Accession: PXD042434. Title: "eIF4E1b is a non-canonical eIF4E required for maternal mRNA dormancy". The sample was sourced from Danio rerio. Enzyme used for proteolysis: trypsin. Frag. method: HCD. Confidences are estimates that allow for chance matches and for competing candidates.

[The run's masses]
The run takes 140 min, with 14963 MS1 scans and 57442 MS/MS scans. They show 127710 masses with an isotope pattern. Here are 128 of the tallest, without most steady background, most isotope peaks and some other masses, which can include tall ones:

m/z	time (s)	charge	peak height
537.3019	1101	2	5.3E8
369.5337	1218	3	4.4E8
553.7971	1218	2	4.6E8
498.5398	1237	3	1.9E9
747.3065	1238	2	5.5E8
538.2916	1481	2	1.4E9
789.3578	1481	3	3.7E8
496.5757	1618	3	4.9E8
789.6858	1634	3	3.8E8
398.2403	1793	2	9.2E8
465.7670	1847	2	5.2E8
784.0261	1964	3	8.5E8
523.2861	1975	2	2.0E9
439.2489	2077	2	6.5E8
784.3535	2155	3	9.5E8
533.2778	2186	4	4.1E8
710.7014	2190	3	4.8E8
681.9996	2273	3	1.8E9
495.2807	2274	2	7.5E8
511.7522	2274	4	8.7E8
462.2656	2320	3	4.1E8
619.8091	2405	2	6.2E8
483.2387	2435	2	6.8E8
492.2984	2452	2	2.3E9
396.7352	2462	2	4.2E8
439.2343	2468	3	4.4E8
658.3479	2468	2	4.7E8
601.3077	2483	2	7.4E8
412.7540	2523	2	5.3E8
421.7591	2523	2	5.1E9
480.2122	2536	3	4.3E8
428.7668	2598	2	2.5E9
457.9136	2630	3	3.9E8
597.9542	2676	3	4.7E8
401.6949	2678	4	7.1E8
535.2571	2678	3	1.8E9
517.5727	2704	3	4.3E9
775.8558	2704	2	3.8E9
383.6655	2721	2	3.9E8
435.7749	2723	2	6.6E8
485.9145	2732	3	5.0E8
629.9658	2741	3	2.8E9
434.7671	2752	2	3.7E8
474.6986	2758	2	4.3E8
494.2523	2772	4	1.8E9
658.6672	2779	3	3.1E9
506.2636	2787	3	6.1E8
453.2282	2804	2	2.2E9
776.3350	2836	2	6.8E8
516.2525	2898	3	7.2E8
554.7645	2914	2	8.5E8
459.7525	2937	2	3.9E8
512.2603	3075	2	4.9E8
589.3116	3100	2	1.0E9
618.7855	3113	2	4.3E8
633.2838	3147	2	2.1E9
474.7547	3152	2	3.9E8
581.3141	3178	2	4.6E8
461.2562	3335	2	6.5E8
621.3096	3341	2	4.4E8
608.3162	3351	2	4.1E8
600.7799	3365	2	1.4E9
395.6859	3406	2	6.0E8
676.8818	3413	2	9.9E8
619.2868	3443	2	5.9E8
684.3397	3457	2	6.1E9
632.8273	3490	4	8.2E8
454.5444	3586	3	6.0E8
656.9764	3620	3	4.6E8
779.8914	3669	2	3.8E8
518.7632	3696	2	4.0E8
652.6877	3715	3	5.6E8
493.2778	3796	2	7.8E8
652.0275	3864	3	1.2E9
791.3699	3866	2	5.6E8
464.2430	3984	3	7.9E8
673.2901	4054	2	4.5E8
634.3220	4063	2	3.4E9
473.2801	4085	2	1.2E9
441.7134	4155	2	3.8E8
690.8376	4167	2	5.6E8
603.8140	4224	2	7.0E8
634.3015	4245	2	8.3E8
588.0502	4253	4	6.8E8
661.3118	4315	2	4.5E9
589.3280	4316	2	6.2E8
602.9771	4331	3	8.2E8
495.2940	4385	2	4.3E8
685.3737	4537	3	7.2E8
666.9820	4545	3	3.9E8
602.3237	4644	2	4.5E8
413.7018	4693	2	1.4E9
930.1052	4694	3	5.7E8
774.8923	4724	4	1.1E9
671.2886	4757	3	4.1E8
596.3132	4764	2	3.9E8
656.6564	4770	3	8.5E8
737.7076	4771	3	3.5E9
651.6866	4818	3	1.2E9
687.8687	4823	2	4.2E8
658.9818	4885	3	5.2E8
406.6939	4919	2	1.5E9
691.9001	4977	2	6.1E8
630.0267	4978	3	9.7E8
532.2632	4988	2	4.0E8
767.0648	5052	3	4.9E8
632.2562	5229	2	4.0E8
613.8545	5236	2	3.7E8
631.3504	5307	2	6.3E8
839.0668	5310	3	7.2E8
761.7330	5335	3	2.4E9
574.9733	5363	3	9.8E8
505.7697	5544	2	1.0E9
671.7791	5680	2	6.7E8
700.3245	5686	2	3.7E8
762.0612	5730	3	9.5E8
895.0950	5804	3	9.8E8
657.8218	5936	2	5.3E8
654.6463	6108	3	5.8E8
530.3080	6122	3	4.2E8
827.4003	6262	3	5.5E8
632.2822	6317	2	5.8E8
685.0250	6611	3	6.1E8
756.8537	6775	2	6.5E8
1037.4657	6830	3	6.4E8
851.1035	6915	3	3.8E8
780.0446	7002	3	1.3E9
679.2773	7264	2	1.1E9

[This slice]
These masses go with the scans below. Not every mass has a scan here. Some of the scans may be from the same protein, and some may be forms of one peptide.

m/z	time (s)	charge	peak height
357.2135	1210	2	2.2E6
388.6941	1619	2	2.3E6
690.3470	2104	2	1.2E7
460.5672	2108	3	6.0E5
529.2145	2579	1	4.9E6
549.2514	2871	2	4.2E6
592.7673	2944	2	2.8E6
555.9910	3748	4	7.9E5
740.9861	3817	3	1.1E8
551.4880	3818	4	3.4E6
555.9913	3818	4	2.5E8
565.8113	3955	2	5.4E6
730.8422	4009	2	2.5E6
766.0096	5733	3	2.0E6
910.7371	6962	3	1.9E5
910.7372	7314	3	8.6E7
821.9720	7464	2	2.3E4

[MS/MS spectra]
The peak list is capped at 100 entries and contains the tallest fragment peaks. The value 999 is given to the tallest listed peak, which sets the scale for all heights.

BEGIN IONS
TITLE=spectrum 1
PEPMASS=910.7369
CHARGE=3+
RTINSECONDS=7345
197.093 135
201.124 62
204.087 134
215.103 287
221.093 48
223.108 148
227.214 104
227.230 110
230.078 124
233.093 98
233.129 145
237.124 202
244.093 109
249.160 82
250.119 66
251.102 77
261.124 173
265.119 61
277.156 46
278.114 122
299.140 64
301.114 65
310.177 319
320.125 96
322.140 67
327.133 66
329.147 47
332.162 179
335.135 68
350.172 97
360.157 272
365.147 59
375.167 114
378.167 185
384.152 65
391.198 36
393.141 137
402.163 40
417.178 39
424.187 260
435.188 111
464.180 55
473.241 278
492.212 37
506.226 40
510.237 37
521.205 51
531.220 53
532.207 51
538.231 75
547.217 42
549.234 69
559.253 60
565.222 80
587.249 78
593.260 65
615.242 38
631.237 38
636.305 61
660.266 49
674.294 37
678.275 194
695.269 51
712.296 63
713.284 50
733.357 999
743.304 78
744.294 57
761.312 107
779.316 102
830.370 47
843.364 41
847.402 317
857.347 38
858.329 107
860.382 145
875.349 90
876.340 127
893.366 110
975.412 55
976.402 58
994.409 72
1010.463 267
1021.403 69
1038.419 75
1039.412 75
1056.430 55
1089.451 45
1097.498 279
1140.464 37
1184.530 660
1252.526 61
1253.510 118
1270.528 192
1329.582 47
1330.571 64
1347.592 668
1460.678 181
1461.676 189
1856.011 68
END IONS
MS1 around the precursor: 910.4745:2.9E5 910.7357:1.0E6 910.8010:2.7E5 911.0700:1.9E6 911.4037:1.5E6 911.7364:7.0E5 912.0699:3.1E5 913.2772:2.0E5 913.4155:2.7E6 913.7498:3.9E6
Proposed peptides:
- [+42.0106]-ATYGNETVDNYLYSSYNPYYYK (0.99)
Protein: Zygote arrest protein 1 (zar1, Q7T3T8)
Marked peaks:
b2-H2O	197.093
internal-TV	201.124
b2	215.103
internal-YG	221.093
internal-YS-CO	223.108
internal-DN	230.078
internal-YS-H2O	233.093
internal-PY-CO	233.129
y3²⁺	237.124
internal-NE	244.093
internal-YL-CO	249.160
internal-NY-CO	250.119
internal-YS	251.102
internal-PY	261.124
internal-TY	265.119
internal-YL	277.156
internal-NY	278.114
internal-YY-CO	299.140
internal-GNE	301.114
y2	310.177
internal-TYG	322.140
internal-YY	327.133
internal-VDN	329.147
internal-YGN	335.135
a3	350.172
b3-H2O	360.157
internal-SYN	365.147
internal-YNP	375.167
b3	378.167
internal-NYL	391.198
internal-DNY	393.141
internal-GNET	402.163
b4-H2O	417.178
internal-PYY	424.187
b4	435.188
internal-YGNE	464.180
y3	473.241
internal-VDNY	492.212
internal-DNYL	506.226
b5-H2O	531.220
b5-NH3	532.207
internal-YNPY	538.231
b5	549.234
internal-PYYY	587.249
y4	636.305
b6-H2O	660.266
y10²⁺	674.294
b6	678.275
y5	733.357
b7-H2O	761.312
b7	779.316
y6-NH3	830.370
y6	847.402
b8-H2O	860.382
b9-H2O	975.412
y7	1010.463
b10-H2O	1089.451
y8	1097.498
y9	1184.530
b11-H2O	1252.526
b11-NH3	1253.510
b11	1270.528
y10-H2O	1329.582
y10-NH3	1330.571
y10	1347.592
y11	1460.678
y11 13C	1461.676

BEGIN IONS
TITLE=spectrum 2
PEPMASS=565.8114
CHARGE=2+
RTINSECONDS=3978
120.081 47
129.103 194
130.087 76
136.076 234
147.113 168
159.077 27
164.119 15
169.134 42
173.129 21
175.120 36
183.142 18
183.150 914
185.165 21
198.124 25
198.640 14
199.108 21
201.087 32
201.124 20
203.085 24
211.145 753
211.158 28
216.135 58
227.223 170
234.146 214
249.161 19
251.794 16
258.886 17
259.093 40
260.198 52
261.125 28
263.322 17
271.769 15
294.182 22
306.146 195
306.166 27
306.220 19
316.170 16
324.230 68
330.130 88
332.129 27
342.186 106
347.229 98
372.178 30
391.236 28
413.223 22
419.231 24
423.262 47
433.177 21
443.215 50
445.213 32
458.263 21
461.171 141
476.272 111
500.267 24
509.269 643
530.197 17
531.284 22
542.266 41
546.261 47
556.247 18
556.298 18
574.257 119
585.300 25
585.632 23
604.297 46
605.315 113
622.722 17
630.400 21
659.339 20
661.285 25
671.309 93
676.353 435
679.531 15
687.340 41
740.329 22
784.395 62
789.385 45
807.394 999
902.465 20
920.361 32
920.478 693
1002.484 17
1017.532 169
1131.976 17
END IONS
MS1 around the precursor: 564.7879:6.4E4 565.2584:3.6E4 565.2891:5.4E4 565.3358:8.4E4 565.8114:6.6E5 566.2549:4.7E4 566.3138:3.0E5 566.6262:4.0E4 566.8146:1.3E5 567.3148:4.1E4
Proposed peptides:
- LPLMAEEISK (0.99)
Protein: Flotillin (flot1b, Q6TH07)
Marked peaks:
y1-H2O	129.103
y1-NH3	130.087
y1	147.113
internal-IS-CO	173.129
a2	183.150
internal-AE	201.087
internal-IS	201.124
internal-MA	203.085
b2	211.145
y2-H2O	216.135
y2	234.146
internal-EE	259.093
b3-H2O	306.220
internal-LMA	316.170
b3	324.230
internal-AEE	330.130
internal-MAE	332.129
internal-PLM	342.186
y3	347.229
internal-EEI	372.178
internal-PLMA	413.223
internal-AEEI	443.215
internal-LMAE	445.213
y4-H2O	458.263
internal-MAEE	461.171
y4	476.272
y9-H2O²⁺	500.267
y9²⁺	509.269
internal-PLMAE	542.266
y5	605.315
internal-PLMAEE	671.309
y6	676.353
b7	784.395
y7-H2O	789.385
y7	807.394
y8-H2O	902.465
y8	920.478
y9	1017.532

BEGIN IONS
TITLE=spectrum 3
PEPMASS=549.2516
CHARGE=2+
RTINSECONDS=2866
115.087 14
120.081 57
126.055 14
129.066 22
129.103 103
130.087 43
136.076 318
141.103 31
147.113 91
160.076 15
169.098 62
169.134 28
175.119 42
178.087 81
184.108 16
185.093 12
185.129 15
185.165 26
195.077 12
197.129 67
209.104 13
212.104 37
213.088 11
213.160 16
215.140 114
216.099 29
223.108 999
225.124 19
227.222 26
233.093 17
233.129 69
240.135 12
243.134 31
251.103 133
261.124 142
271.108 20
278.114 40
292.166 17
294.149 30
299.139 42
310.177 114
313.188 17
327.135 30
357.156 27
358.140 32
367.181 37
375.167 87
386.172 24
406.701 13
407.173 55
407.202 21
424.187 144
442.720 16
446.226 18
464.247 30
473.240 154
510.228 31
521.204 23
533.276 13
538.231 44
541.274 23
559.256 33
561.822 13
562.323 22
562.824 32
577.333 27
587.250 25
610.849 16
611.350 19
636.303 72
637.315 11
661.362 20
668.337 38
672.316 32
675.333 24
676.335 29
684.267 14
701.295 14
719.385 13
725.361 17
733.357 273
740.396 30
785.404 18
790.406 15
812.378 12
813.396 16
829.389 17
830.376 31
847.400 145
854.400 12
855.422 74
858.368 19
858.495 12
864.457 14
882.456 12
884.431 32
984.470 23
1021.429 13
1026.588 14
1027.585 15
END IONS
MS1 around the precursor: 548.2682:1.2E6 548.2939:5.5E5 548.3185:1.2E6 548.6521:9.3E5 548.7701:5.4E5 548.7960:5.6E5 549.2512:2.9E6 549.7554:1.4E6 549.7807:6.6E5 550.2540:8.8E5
Against scan 1, the neutral mass is about 1632.70 Da lighter. Recurring here: that scan's y2, y3, y4, y5 and y6.
Proposed peptides:
- SYNPYYYK (0.99)
Protein: Zygote arrest protein 1 (zar1, Q7T3T8)
Marked peaks:
y1-H2O	129.103
y1-NH3	130.087
Y immonium	136.076
y1	147.113
internal-NP-CO	184.108
internal-NP	212.104
a2	223.108
b2-H2O	233.093
internal-PY-CO	233.129
b2	251.103
internal-PY	261.124
internal-YN	278.114
y2-H2O	292.166
internal-YY-CO	299.139
y2	310.177
internal-YY	327.135
y5²⁺	367.181
internal-YNP	375.167
internal-PYY	424.187
y3	473.240
internal-YNPY	538.231
internal-PYYY	587.250
y4	636.303
y5	733.357
y6-NH3	830.376
y6	847.400

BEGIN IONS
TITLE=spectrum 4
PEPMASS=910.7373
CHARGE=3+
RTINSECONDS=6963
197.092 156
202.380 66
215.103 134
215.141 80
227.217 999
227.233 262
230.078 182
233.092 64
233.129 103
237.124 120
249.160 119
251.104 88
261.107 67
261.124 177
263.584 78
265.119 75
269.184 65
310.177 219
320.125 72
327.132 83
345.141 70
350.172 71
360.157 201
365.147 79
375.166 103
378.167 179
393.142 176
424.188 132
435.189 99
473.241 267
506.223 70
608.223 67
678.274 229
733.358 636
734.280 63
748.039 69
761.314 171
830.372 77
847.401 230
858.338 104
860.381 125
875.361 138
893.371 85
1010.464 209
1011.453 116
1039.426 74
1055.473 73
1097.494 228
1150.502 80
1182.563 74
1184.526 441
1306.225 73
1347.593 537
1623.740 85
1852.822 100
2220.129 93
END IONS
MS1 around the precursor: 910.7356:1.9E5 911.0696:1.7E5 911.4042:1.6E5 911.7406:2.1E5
Same precursor as scan 1, but 6 min earlier. The peaks in common include that scan's y3, y3²⁺, y5, y6, y7, y8, y9 and y10.
Proposed peptides:
- [+42.0106]-ATYGNETVDNYLYSSYNPYYYK (0.99)
Protein: Zygote arrest protein 1 (zar1, Q7T3T8)
Marked peaks:
b2-H2O	197.092
b2	215.103
internal-DN	230.078
internal-YS-H2O	233.092
internal-PY-CO	233.129
y3²⁺	237.124
internal-YS	251.104
internal-PY	261.124
internal-TY	265.119
y2	310.177
internal-YY	327.132
internal-NET	345.141
a3	350.172
b3-H2O	360.157
internal-SYN	365.147
internal-YNP	375.166
b3	378.167
internal-DNY	393.142
internal-PYY	424.188
b4	435.189
y3	473.241
internal-DNYL	506.223
b6	678.274
y5	733.358
b7-H2O	761.314
y6-NH3	830.372
y6	847.401
b8-H2O	860.381
y7	1010.464
y8	1097.494
y9	1184.526
y10	1347.593
y12	1623.740
y14	1852.822

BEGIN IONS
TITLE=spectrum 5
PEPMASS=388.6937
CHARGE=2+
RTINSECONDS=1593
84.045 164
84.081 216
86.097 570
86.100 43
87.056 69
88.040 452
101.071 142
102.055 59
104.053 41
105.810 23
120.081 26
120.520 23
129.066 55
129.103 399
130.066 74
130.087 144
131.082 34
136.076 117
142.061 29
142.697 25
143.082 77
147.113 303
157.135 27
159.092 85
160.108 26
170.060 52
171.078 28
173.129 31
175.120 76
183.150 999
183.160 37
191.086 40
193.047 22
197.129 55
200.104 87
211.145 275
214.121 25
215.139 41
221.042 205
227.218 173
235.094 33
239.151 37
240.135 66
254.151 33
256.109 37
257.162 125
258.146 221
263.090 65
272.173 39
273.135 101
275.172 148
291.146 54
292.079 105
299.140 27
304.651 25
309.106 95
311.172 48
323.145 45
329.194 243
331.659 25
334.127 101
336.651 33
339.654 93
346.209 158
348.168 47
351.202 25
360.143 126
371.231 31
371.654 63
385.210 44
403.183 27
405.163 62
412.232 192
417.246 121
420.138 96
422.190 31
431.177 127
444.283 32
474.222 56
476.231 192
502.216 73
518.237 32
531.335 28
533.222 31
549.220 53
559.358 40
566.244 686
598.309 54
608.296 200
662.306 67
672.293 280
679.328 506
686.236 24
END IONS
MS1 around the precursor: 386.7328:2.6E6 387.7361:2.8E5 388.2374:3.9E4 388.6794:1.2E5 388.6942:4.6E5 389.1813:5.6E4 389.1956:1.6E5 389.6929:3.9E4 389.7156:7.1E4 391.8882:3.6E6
Proposed peptides:
- PLC[+45.9877]AAQK (0.90)
Protein: Flotillin (flot1b, Q6TH07)
Marked peaks:
Q-NH3 immonium	84.045
K-NH3 immonium	84.081
L/I immonium	86.097
Q immonium	101.071
y1-H2O	129.103
y1-NH3	130.087
internal-AA	143.082
y1	147.113
a2	183.150
internal-C[+45.9877]A-CO	193.047
internal-AQ	200.104
b2	211.145
internal-C[+45.9877]A	221.042
internal-LC[+45.9877]-CO	235.094
y2-H2O	257.162
y2-NH3	258.146
internal-LC[+45.9877]	263.090
y2	275.172
internal-C[+45.9877]AA	292.079
internal-LC[+45.9877]A	334.127
y3	346.209
b3	360.143
a4	403.183
internal-LC[+45.9877]AA	405.163
y4	417.246
internal-C[+45.9877]AAQ	420.138
b4	431.177
a5	474.222
b5	502.216
y5-NH3	549.220
y5	566.244
y6-NH3	662.306
y6	679.328

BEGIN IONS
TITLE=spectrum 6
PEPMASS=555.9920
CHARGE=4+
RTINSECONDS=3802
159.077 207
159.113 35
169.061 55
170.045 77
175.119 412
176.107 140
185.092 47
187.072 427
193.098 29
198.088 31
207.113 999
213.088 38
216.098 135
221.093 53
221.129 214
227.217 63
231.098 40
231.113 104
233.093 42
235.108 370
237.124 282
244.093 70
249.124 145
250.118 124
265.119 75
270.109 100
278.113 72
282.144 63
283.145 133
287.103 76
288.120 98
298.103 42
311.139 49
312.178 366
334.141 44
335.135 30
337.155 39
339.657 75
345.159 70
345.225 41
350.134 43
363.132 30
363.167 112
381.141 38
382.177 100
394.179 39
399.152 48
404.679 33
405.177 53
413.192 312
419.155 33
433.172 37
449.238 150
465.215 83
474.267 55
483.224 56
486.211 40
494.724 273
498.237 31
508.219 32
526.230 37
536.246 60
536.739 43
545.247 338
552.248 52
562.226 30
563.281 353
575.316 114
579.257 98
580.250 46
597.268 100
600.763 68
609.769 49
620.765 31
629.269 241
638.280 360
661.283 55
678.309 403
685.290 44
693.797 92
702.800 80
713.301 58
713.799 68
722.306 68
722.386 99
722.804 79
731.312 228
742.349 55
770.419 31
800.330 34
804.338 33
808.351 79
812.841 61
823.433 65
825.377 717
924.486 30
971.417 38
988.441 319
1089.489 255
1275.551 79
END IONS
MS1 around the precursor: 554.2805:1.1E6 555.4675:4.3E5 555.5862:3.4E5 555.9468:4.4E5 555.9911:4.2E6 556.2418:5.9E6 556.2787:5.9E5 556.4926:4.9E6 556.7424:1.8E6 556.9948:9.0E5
Proposed peptides:
- AYFTNYGEGETYFDNHHR (0.99)
Protein: Zygote arrest protein 1 (zar1, Q7T3T8)
Marked peaks:
internal-GE-CO	159.077
internal-GE-H2O	169.061
y1	175.119
internal-GE	187.072
internal-YG-CO	193.098
internal-TN-H2O	198.088
a2	207.113
internal-ET-H2O	213.088
internal-TN	216.098
internal-YG	221.093
internal-FT-CO	221.129
internal-ET	231.098
internal-FT-H2O	231.113
b2	235.108
internal-TY-CO	237.124
internal-GEG	244.093
internal-FT	249.124
internal-NY-CO	250.118
internal-TY	265.119
internal-GET-H2O	270.109
internal-NY	278.113
y4²⁺	282.144
internal-YF-CO	283.145
internal-GET	288.120
internal-YF	311.139
y2	312.178
internal-NYG	335.135
y5²⁺	339.657
internal-FTN-H2O	345.159
internal-YGE	350.134
internal-FTN	363.167
b3	382.177
y6-NH3²⁺	404.679
y6²⁺	413.192
y3	449.238
b4-H2O	465.215
b4	483.224
y7-NH3²⁺	486.211
y7²⁺	494.724
internal-YFTN	526.230
y8-H2O²⁺	536.246
y8-NH3²⁺	536.739
y8²⁺	545.247
y4	563.281
b5-H2O	579.257
y14³⁺	580.250
b5	597.268
y9-H2O²⁺	600.763
y9²⁺	609.769
y10-H2O²⁺	629.269
y10²⁺	638.280
y5-NH3	661.283
y5	678.309
y11-H2O²⁺	693.797
y11²⁺	702.800
y12-H2O²⁺	722.306
y12-NH3²⁺	722.804
y12²⁺	731.312
b7-NH3	800.330
y13-NH3²⁺	804.338
y6-NH3	808.351
y13²⁺	812.841
y6	825.377
y7-NH3	971.417
y7	988.441
y8	1089.489
y10	1275.551

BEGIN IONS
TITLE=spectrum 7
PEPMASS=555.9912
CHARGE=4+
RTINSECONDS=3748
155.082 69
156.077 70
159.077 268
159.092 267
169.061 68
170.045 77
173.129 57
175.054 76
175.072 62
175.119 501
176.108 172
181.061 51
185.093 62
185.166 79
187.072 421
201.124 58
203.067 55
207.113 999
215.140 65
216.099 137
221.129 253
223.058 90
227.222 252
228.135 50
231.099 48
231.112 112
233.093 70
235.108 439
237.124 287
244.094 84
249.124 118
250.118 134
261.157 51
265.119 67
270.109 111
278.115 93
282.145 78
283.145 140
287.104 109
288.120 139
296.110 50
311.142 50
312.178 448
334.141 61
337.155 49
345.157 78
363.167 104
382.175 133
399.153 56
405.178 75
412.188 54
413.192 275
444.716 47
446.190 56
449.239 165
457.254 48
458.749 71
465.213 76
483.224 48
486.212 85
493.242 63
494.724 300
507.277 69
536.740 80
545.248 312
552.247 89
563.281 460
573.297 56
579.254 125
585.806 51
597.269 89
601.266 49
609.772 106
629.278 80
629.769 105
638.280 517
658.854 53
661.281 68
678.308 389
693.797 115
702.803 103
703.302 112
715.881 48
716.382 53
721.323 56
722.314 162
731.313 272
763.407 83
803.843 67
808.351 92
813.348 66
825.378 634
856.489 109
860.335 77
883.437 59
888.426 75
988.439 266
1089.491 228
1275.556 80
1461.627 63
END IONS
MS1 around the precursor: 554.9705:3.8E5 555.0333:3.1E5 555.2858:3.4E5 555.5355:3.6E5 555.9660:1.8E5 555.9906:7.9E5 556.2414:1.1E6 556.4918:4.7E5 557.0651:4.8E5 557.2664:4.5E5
The same precursor as scan 6. The peaks in common include scan 6's y7²⁺, y8, y8²⁺, y9²⁺, y10, y10²⁺, y11²⁺ and y12²⁺.
Proposed peptides:
- AYFTNYGEGETYFDNHHR (0.99)
Protein: Zygote arrest protein 1 (zar1, Q7T3T8)
Marked peaks:
internal-GE-CO	159.077
internal-GE-H2O	169.061
y1	175.119
internal-GE	187.072
a2	207.113
internal-TN	216.099
internal-FT-CO	221.129
internal-ET	231.099
internal-FT-H2O	231.112
b2	235.108
internal-TY-CO	237.124
internal-GEG	244.094
internal-FT	249.124
internal-NY-CO	250.118
internal-TY	265.119
internal-GET-H2O	270.109
internal-NY	278.115
y4²⁺	282.145
internal-YF-CO	283.145
internal-GET	288.120
internal-YF	311.142
y2	312.178
internal-FTN-H2O	345.157
internal-FTN	363.167
b3	382.175
internal-YFT	412.188
y6²⁺	413.192
y3	449.239
b4-H2O	465.213
b4	483.224
y7-NH3²⁺	486.212
y7²⁺	494.724
y8-NH3²⁺	536.740
y8²⁺	545.248
y4	563.281
b5-H2O	579.254
b5	597.269
y9²⁺	609.772
y10-H2O²⁺	629.278
y10-NH3²⁺	629.769
y10²⁺	638.280
y5-NH3	661.281
y5	678.308
y11-H2O²⁺	693.797
y11²⁺	702.803
y11²⁺ 13C	703.302
y12-H2O²⁺	722.314
y12²⁺	731.313
y13-H2O²⁺	803.843
y6-NH3	808.351
y6	825.378
y7	988.439
y8	1089.491
y10	1275.556
y12	1461.627

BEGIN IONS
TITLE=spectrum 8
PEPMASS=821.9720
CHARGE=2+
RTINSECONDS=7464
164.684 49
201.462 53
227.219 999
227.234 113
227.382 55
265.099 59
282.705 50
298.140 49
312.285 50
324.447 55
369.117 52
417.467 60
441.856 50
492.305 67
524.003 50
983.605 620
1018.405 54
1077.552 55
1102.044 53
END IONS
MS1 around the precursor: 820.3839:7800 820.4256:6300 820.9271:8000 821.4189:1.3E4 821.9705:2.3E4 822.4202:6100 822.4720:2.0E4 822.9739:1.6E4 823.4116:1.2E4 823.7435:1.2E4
Proposed peptides: unidentified

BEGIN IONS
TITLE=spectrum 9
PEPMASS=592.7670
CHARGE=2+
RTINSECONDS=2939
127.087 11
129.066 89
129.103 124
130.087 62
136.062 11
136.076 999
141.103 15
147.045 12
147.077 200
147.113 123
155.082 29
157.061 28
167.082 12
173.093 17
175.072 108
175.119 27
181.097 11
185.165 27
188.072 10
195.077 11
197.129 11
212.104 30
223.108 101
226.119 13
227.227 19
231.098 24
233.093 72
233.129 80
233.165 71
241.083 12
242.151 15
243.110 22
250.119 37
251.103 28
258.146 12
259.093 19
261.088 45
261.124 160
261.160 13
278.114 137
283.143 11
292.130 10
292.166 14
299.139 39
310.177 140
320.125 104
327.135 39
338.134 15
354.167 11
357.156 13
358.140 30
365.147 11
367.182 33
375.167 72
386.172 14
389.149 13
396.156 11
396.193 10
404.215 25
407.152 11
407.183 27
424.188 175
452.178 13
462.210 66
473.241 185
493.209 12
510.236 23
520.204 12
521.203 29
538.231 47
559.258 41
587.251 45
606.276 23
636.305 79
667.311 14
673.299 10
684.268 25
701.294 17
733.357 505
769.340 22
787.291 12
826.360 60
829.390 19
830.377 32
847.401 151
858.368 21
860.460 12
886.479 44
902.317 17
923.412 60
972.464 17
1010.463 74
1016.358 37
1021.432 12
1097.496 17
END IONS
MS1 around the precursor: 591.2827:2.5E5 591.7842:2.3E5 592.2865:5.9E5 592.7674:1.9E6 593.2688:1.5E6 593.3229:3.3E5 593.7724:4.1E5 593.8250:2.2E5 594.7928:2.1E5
Relative to scan 3, the neutral mass is about 87.03 Da heavier. The peaks in common include scan 3's y1, y2, y3, y4, y5, y5²⁺ and y6. Moved by the same mass: scan 3's b2 to 338.134 (b3 here).
Proposed peptides:
- SSYNPYYYK (0.99)
Protein: Zygote arrest protein 1 (zar1, Q7T3T8)
Marked peaks:
y1-H2O	129.103
y1-NH3	130.087
Y immonium	136.076
a2	147.077
y1	147.113
b2-H2O	157.061
b2	175.072
internal-NP	212.104
internal-SY-CO	223.108
internal-SY-H2O	233.093
internal-PY-CO	233.129
internal-YN-CO	250.119
internal-SY	251.103
internal-PY	261.124
internal-YN	278.114
y2-H2O	292.166
internal-YY-CO	299.139
y2	310.177
b3-H2O	320.125
internal-YY	327.135
b3	338.134
internal-SYN	365.147
y5²⁺	367.182
internal-YNP	375.167
internal-PYY	424.188
b4	452.178
y3	473.241
internal-YNPY	538.231
internal-PYYY	587.251
y4	636.305
y5	733.357
y6-NH3	830.377
y6	847.401
y7	1010.463
y8	1097.496

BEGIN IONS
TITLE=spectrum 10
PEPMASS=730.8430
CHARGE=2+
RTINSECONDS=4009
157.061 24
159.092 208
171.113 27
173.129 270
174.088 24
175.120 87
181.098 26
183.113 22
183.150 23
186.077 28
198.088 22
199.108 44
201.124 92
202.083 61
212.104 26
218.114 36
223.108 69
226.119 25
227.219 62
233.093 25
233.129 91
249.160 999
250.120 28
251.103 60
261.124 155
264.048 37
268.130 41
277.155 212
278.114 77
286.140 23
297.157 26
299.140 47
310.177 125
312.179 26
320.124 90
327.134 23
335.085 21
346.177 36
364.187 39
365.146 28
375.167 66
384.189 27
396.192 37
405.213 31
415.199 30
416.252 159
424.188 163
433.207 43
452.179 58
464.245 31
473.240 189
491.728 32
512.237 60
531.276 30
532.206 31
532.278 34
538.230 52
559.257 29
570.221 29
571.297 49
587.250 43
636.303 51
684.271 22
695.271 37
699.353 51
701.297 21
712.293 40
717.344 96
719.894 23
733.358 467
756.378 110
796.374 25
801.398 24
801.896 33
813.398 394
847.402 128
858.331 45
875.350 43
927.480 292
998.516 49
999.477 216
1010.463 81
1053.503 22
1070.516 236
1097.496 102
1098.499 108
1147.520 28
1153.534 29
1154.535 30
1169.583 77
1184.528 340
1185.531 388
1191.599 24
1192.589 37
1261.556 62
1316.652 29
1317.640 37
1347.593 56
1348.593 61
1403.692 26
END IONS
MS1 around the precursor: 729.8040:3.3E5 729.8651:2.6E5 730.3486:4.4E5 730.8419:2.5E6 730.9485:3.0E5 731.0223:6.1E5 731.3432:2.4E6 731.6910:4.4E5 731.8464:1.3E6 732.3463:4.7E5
Compared with scan 9, this peptide measures about 276.15 Da heavier. The peaks in common include scan 9's y2, y3, y4, y5, y6, y7 and y8.
Proposed peptides:
- LYSSYNPYYYK (0.99)
Protein: Zygote arrest protein 1 (zar1, Q7T3T8)
Marked peaks:
a2	249.160
b2	277.155
y2	310.177
b3-H2O	346.177
b3	364.187
internal-SYN	365.146
internal-YNP	375.167
internal-PYY	424.188
b4-H2O	433.207
internal-SSYN	452.179
y3	473.240
internal-YNPY	538.230
internal-PYYY	587.250
y4	636.303
y5	733.358
y6	847.402
y7	1010.463
y8	1097.496
y8 13C	1098.499
y9	1184.528
y9 13C	1185.531
y10	1347.593
y10 13C	1348.593

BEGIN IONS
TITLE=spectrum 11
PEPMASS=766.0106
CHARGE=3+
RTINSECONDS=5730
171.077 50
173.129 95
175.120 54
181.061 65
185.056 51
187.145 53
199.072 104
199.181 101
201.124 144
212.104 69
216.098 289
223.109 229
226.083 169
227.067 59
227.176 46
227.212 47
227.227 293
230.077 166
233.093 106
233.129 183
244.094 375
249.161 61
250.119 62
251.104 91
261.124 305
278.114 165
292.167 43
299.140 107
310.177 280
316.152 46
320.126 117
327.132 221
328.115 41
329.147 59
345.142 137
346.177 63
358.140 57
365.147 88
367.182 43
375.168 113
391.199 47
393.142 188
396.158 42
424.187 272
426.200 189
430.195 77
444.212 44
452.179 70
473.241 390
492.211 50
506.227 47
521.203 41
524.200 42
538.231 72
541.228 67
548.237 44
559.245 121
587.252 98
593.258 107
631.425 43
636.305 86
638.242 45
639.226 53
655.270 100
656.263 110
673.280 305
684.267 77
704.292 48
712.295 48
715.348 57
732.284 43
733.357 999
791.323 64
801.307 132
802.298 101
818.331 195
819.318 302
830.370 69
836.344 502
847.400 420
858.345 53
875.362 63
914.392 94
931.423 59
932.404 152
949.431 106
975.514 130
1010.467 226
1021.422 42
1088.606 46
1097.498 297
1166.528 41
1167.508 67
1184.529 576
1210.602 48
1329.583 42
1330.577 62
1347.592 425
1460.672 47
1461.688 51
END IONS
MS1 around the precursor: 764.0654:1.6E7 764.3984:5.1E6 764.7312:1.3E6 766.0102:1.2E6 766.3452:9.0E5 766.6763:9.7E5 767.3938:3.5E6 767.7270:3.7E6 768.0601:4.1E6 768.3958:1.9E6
Against scan 10, this peptide measures about 835.34 Da heavier. The peaks in common include that scan's y3, y4, y5, y6, y7, y8, y9 and y10.
Proposed peptides:
- NETVDNYLYSSYNPYYYK (0.99)
Protein: Zygote arrest protein 1 (zar1, Q7T3T8)
Marked peaks:
internal-TV-CO	173.129
internal-TV	201.124
internal-NP	212.104
a2	216.098
internal-YS-CO	223.109
b2-H2O	226.083
b2-NH3	227.067
internal-DN	230.077
internal-YS-H2O	233.093
internal-PY-CO	233.129
b2	244.094
internal-NY-CO	250.119
internal-YS	251.104
internal-PY	261.124
internal-NY	278.114
y2-H2O	292.167
y2	310.177
internal-TVD	316.152
b3-H2O	327.132
b3-NH3	328.115
internal-VDN	329.147
b3	345.142
internal-SYN	365.147
y5²⁺	367.182
internal-YNP	375.168
internal-NYL	391.199
internal-DNY	393.142
internal-PYY	424.187
b4-H2O	426.200
internal-TVDN	430.195
b4	444.212
internal-SSYN	452.179
y3	473.241
internal-VDNY	492.211
internal-DNYL	506.227
internal-YNPY	538.231
b5-H2O	541.228
internal-PYYY	587.252
y4	636.305
b6-H2O	655.270
b6	673.280
y5	733.357
b7-H2O	818.331
b7-NH3	819.318
y6-NH3	830.370
b7	836.344
y6	847.400
b8-H2O	931.423
b8-NH3	932.404
b8	949.431
y7	1010.467
y8	1097.498
y9-H2O	1166.528
y9-NH3	1167.508
y9	1184.529
y10-H2O	1329.583
y10-NH3	1330.577
y10	1347.592
y11	1460.672
y11 13C	1461.688

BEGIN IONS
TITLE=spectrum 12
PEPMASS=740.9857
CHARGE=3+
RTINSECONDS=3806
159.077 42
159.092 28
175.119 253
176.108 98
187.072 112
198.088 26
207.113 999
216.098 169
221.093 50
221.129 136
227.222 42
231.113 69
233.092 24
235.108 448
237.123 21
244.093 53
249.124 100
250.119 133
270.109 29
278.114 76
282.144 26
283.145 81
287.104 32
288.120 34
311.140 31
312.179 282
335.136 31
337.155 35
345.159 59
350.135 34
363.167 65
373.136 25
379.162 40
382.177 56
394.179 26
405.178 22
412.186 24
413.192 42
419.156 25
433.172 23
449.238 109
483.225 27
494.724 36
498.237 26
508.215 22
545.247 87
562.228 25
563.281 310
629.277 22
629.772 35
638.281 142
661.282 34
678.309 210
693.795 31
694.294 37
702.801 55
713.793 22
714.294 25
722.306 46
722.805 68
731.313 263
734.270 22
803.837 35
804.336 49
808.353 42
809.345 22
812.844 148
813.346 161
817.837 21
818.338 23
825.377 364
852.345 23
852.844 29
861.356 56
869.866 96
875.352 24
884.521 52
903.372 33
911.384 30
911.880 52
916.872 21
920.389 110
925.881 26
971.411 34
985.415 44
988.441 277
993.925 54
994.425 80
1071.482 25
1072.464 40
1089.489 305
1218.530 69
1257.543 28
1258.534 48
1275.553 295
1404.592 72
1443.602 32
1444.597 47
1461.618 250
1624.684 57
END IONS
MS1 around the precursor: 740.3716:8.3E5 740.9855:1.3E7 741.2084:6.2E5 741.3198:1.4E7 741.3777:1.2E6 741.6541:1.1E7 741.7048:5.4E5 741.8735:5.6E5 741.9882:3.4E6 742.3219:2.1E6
Same neutral mass as scan 7, in a different charge state. The peaks in common include that scan's y7²⁺, y8, y8²⁺, y10, y10²⁺, y11²⁺, y12 and y12²⁺.
Proposed peptides:
- AYFTNYGEGETYFDNHHR (0.99)
Protein: Zygote arrest protein 1 (zar1, Q7T3T8)
Marked peaks:
internal-GE-CO	159.077
y1	175.119
internal-GE	187.072
internal-TN-H2O	198.088
a2	207.113
internal-TN	216.098
internal-YG	221.093
internal-FT-CO	221.129
internal-FT-H2O	231.113
b2	235.108
internal-GEG	244.093
internal-FT	249.124
internal-NY-CO	250.119
internal-GET-H2O	270.109
internal-NY	278.114
y4²⁺	282.144
internal-YF-CO	283.145
internal-GET	288.120
internal-YF	311.140
y2	312.179
internal-NYG	335.136
internal-FTN-H2O	345.159
internal-YGE	350.135
internal-FTN	363.167
internal-GEGE	373.136
internal-TNY	379.162
b3	382.177
internal-YFT-H2O	394.179
internal-YFT	412.186
y6²⁺	413.192
y3	449.238
b4	483.225
y7²⁺	494.724
y8²⁺	545.247
y4	563.281
y10-H2O²⁺	629.277
y10-NH3²⁺	629.772
y10²⁺	638.281
y5-NH3	661.282
y5	678.309
y11-H2O²⁺	693.795
y11-NH3²⁺	694.294
y11²⁺	702.801
y12-H2O²⁺	722.306
y12-NH3²⁺	722.805
y12²⁺	731.313
y13-H2O²⁺	803.837
y13-NH3²⁺	804.336
y6-NH3	808.353
y13²⁺	812.844
y13²⁺ 13C	813.346
y6	825.377
y14-NH3²⁺	861.356
y14²⁺	869.866
y15-H2O²⁺	911.384
y15-NH3²⁺	911.880
y15²⁺	920.389
y7-NH3	971.411
b9-H2O	985.415
y7	988.441
y16²⁺	993.925
y16²⁺ 13C	994.425
y8-H2O	1071.482
y8-NH3	1072.464
y8	1089.489
y9	1218.530
y10-H2O	1257.543
y10-NH3	1258.534
y10	1275.553
y11	1404.592
y12-H2O	1443.602
y12-NH3	1444.597
y12	1461.618
y13	1624.684

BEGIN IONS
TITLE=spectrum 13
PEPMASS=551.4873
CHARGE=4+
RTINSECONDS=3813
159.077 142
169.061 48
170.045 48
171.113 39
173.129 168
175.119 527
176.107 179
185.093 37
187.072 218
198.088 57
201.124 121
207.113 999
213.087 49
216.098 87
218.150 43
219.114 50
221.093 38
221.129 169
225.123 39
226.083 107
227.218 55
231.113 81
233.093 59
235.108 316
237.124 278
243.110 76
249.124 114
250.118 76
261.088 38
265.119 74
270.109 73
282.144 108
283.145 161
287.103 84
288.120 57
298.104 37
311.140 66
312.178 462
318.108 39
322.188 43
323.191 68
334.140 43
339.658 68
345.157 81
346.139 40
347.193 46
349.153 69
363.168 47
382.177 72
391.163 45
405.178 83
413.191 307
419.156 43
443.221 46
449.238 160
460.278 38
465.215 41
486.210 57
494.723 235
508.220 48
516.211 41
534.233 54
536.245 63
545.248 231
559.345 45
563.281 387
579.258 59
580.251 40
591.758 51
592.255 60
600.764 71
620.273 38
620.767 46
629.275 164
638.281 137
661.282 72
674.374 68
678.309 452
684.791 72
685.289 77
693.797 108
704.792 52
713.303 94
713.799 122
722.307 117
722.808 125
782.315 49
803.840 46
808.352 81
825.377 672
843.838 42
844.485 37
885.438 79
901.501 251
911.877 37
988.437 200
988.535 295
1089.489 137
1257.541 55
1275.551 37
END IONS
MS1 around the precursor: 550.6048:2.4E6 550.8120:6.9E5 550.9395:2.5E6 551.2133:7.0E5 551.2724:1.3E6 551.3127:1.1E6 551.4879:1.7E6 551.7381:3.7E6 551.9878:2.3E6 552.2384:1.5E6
Proposed peptides: no confident match

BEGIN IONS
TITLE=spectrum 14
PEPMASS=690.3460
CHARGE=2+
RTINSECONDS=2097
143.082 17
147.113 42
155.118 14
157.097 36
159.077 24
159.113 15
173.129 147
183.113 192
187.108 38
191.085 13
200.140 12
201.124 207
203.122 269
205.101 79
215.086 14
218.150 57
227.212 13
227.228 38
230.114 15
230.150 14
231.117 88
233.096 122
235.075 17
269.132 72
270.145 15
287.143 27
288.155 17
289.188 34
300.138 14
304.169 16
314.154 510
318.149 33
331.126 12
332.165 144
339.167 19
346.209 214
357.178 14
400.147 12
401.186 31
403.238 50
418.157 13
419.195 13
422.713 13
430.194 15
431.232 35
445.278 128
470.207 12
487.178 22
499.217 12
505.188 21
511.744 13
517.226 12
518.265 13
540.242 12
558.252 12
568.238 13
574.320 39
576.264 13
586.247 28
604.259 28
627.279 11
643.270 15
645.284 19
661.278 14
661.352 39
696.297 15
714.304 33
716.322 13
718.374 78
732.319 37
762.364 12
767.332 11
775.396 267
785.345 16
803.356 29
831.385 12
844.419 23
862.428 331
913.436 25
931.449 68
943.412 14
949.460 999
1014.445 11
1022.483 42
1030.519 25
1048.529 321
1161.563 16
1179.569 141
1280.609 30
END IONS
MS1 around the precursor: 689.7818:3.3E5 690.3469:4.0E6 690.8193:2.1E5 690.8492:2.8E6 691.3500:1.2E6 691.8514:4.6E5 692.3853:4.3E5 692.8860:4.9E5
Proposed peptides:
- VTMVSSGGSEVGAAK (0.99)
Protein: Flotillin (flot1b, Q6TH07)
Marked peaks:
internal-AA	143.082
y1	147.113
internal-VG	157.097
internal-VS-CO	159.113
a2	173.129
b2-H2O	183.113
internal-VS	187.108
y2-H2O	200.140
b2	201.124
internal-MV-CO	203.122
internal-TM-CO	205.101
internal-TM-H2O	215.086
y2	218.150
internal-MV	231.117
internal-TM	233.096
y3	289.188
internal-MVS-H2O	300.138
a3	304.169
b3-H2O	314.154
internal-MVS	318.149
internal-GGSE	331.126
b3	332.165
y4	346.209
internal-EVGA	357.178
a4	403.238
internal-TMVS	419.195
y10-H2O²⁺	422.713
b4	431.232
y5	445.278
b5	518.265
y6	574.320
y7	661.352
y8	718.374
y9	775.396
y10-H2O	844.419
y10	862.428
y11-H2O	931.449
y11	949.460
y12-H2O	1030.519
y12	1048.529
y13-H2O	1161.563
y13	1179.569
y14	1280.609

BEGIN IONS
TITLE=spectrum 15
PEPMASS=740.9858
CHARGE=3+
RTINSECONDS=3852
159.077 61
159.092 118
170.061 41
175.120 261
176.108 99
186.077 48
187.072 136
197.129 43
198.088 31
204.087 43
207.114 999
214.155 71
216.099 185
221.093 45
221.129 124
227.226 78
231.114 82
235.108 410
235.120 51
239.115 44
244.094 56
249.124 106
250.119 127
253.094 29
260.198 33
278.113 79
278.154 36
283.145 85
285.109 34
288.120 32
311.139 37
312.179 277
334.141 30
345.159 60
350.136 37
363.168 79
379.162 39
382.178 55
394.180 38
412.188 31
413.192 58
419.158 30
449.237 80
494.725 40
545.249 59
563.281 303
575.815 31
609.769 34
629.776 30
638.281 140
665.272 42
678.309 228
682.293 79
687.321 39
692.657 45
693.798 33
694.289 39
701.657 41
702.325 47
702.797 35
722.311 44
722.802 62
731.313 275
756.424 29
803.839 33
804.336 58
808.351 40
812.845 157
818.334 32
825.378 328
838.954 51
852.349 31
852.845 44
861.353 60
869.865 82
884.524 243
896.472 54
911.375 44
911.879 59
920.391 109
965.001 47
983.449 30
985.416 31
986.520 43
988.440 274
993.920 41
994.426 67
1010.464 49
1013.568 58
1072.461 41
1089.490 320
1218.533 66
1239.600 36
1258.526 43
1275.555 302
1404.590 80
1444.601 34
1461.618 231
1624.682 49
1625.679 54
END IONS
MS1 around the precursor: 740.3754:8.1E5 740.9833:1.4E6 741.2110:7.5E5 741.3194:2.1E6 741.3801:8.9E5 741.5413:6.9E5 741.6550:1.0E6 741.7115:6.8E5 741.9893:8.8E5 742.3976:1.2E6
Same neutral mass as scan 7, at another charge, but 2 min later. The peaks in common include scan 7's y8, y8²⁺, y9²⁺, y10, y10²⁺, y11²⁺, y12 and y12²⁺.
Proposed peptides:
- AYFTNYGEGETYFDNHHR (0.99)
Protein: Zygote arrest protein 1 (zar1, Q7T3T8)
Marked peaks:
internal-GE-CO	159.077
y1	175.120
internal-GE	187.072
internal-TN-H2O	198.088
a2	207.114
internal-TN	216.099
internal-YG	221.093
internal-FT-CO	221.129
internal-FT-H2O	231.114
b2	235.108
internal-GEG	244.094
internal-FT	249.124
internal-NY-CO	250.119
internal-NY	278.113
internal-YF-CO	283.145
internal-GET	288.120
internal-YF	311.139
y2	312.179
internal-FTN-H2O	345.159
internal-YGE	350.136
internal-FTN	363.168
internal-TNY	379.162
b3	382.178
internal-YFT-H2O	394.180
internal-YFT	412.188
y6²⁺	413.192
y3	449.237
y7²⁺	494.725
y8²⁺	545.249
y4	563.281
y9²⁺	609.769
y10²⁺	638.281
y5	678.309
y11-H2O²⁺	693.798
y11-NH3²⁺	694.289
y11²⁺	702.797
y12-H2O²⁺	722.311
y12-NH3²⁺	722.802
y12²⁺	731.313
y13-H2O²⁺	803.839
y13-NH3²⁺	804.336
y6-NH3	808.351
y13²⁺	812.845
y6	825.378
y14-NH3²⁺	861.353
y14²⁺	869.865
y15-NH3²⁺	911.879
y15²⁺	920.391
b9-H2O	985.416
y7	988.440
y16²⁺	993.920
y16²⁺ 13C	994.426
y8-NH3	1072.461
y8	1089.490
y9	1218.533
y10-NH3	1258.526
y10	1275.555
y11	1404.590
y12-NH3	1444.601
y12	1461.618
y13	1624.682
y13 13C	1625.679

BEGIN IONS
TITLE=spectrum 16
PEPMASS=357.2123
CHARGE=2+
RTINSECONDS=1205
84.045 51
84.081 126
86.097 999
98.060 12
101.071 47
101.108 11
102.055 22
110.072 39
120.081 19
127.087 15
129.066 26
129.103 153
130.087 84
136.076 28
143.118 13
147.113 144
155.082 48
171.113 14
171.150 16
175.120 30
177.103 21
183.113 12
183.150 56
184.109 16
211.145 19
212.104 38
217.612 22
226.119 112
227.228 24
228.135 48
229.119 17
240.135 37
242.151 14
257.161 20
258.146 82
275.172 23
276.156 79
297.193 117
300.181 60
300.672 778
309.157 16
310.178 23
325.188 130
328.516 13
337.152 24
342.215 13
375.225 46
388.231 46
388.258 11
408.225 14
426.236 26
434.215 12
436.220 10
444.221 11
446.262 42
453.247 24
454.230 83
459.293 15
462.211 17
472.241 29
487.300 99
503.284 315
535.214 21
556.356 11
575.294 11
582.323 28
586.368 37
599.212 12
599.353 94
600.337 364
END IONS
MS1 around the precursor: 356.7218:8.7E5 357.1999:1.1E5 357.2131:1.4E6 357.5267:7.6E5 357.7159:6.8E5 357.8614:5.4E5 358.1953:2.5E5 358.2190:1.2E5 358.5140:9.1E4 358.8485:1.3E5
Proposed peptides:
- LPGAVEK (0.95)
Protein: Flotillin (flot1b, Q6TH07)
Marked peaks:
E-H2O immonium	84.045
K-NH3 immonium	84.081
L/I immonium	86.097
internal-GA-CO	101.071
K immonium	101.108
E immonium	102.055
internal-PG-CO	127.087
internal-GA	129.066
y1-H2O	129.103
y1-NH3	130.087
internal-AV-CO	143.118
y1	147.113
internal-PG	155.082
internal-AV	171.113
a2	183.150
b2	211.145
internal-PGA	226.119
internal-GAV	228.135
internal-VE	229.119
y2-H2O	258.146
y2	276.156
y6²⁺	300.672
internal-PGAV	325.188
y3	375.225
y4	446.262
internal-PGAVE	454.230
y5	503.284
y6-H2O	582.323
y6	600.337

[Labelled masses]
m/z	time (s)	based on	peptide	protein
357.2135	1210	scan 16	LPGAVEK	flot1b
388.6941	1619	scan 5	PLC[+45.9877]AAQK	flot1b
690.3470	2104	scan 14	VTMVSSGGSEVGAAK	flot1b
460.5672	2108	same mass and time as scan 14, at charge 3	VTMVSSGGSEVGAAK	flot1b
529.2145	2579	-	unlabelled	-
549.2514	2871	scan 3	SYNPYYYK	zar1
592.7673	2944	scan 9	SSYNPYYYK	zar1
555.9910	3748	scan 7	AYFTNYGEGETYFDNHHR	zar1
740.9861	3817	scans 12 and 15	AYFTNYGEGETYFDNHHR	zar1
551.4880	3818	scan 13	unlabelled	-
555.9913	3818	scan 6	AYFTNYGEGETYFDNHHR	zar1
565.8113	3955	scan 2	LPLMAEEISK	flot1b
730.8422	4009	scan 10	LYSSYNPYYYK	zar1
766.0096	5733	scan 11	NETVDNYLYSSYNPYYYK	zar1
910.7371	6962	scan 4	[+42.0106]-ATYGNETVDNYLYSSYNPYYYK	zar1
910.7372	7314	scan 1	[+42.0106]-ATYGNETVDNYLYSSYNPYYYK	zar1
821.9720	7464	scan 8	unlabelled	-

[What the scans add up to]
- Scans 1, 3, 4, 6, 7, 9, 10, 11, 12 and 15: 6 peptides of Zygote arrest protein 1 (zar1, Q7T3T8). These scans cover residues 2-23 and 34-51 of its 329 residues.
- Scans 2, 5, 14 and 16: 4 peptides of Flotillin (flot1b, Q6TH07). These scans cover residues 361-392 and 404-410 of its 425 residues.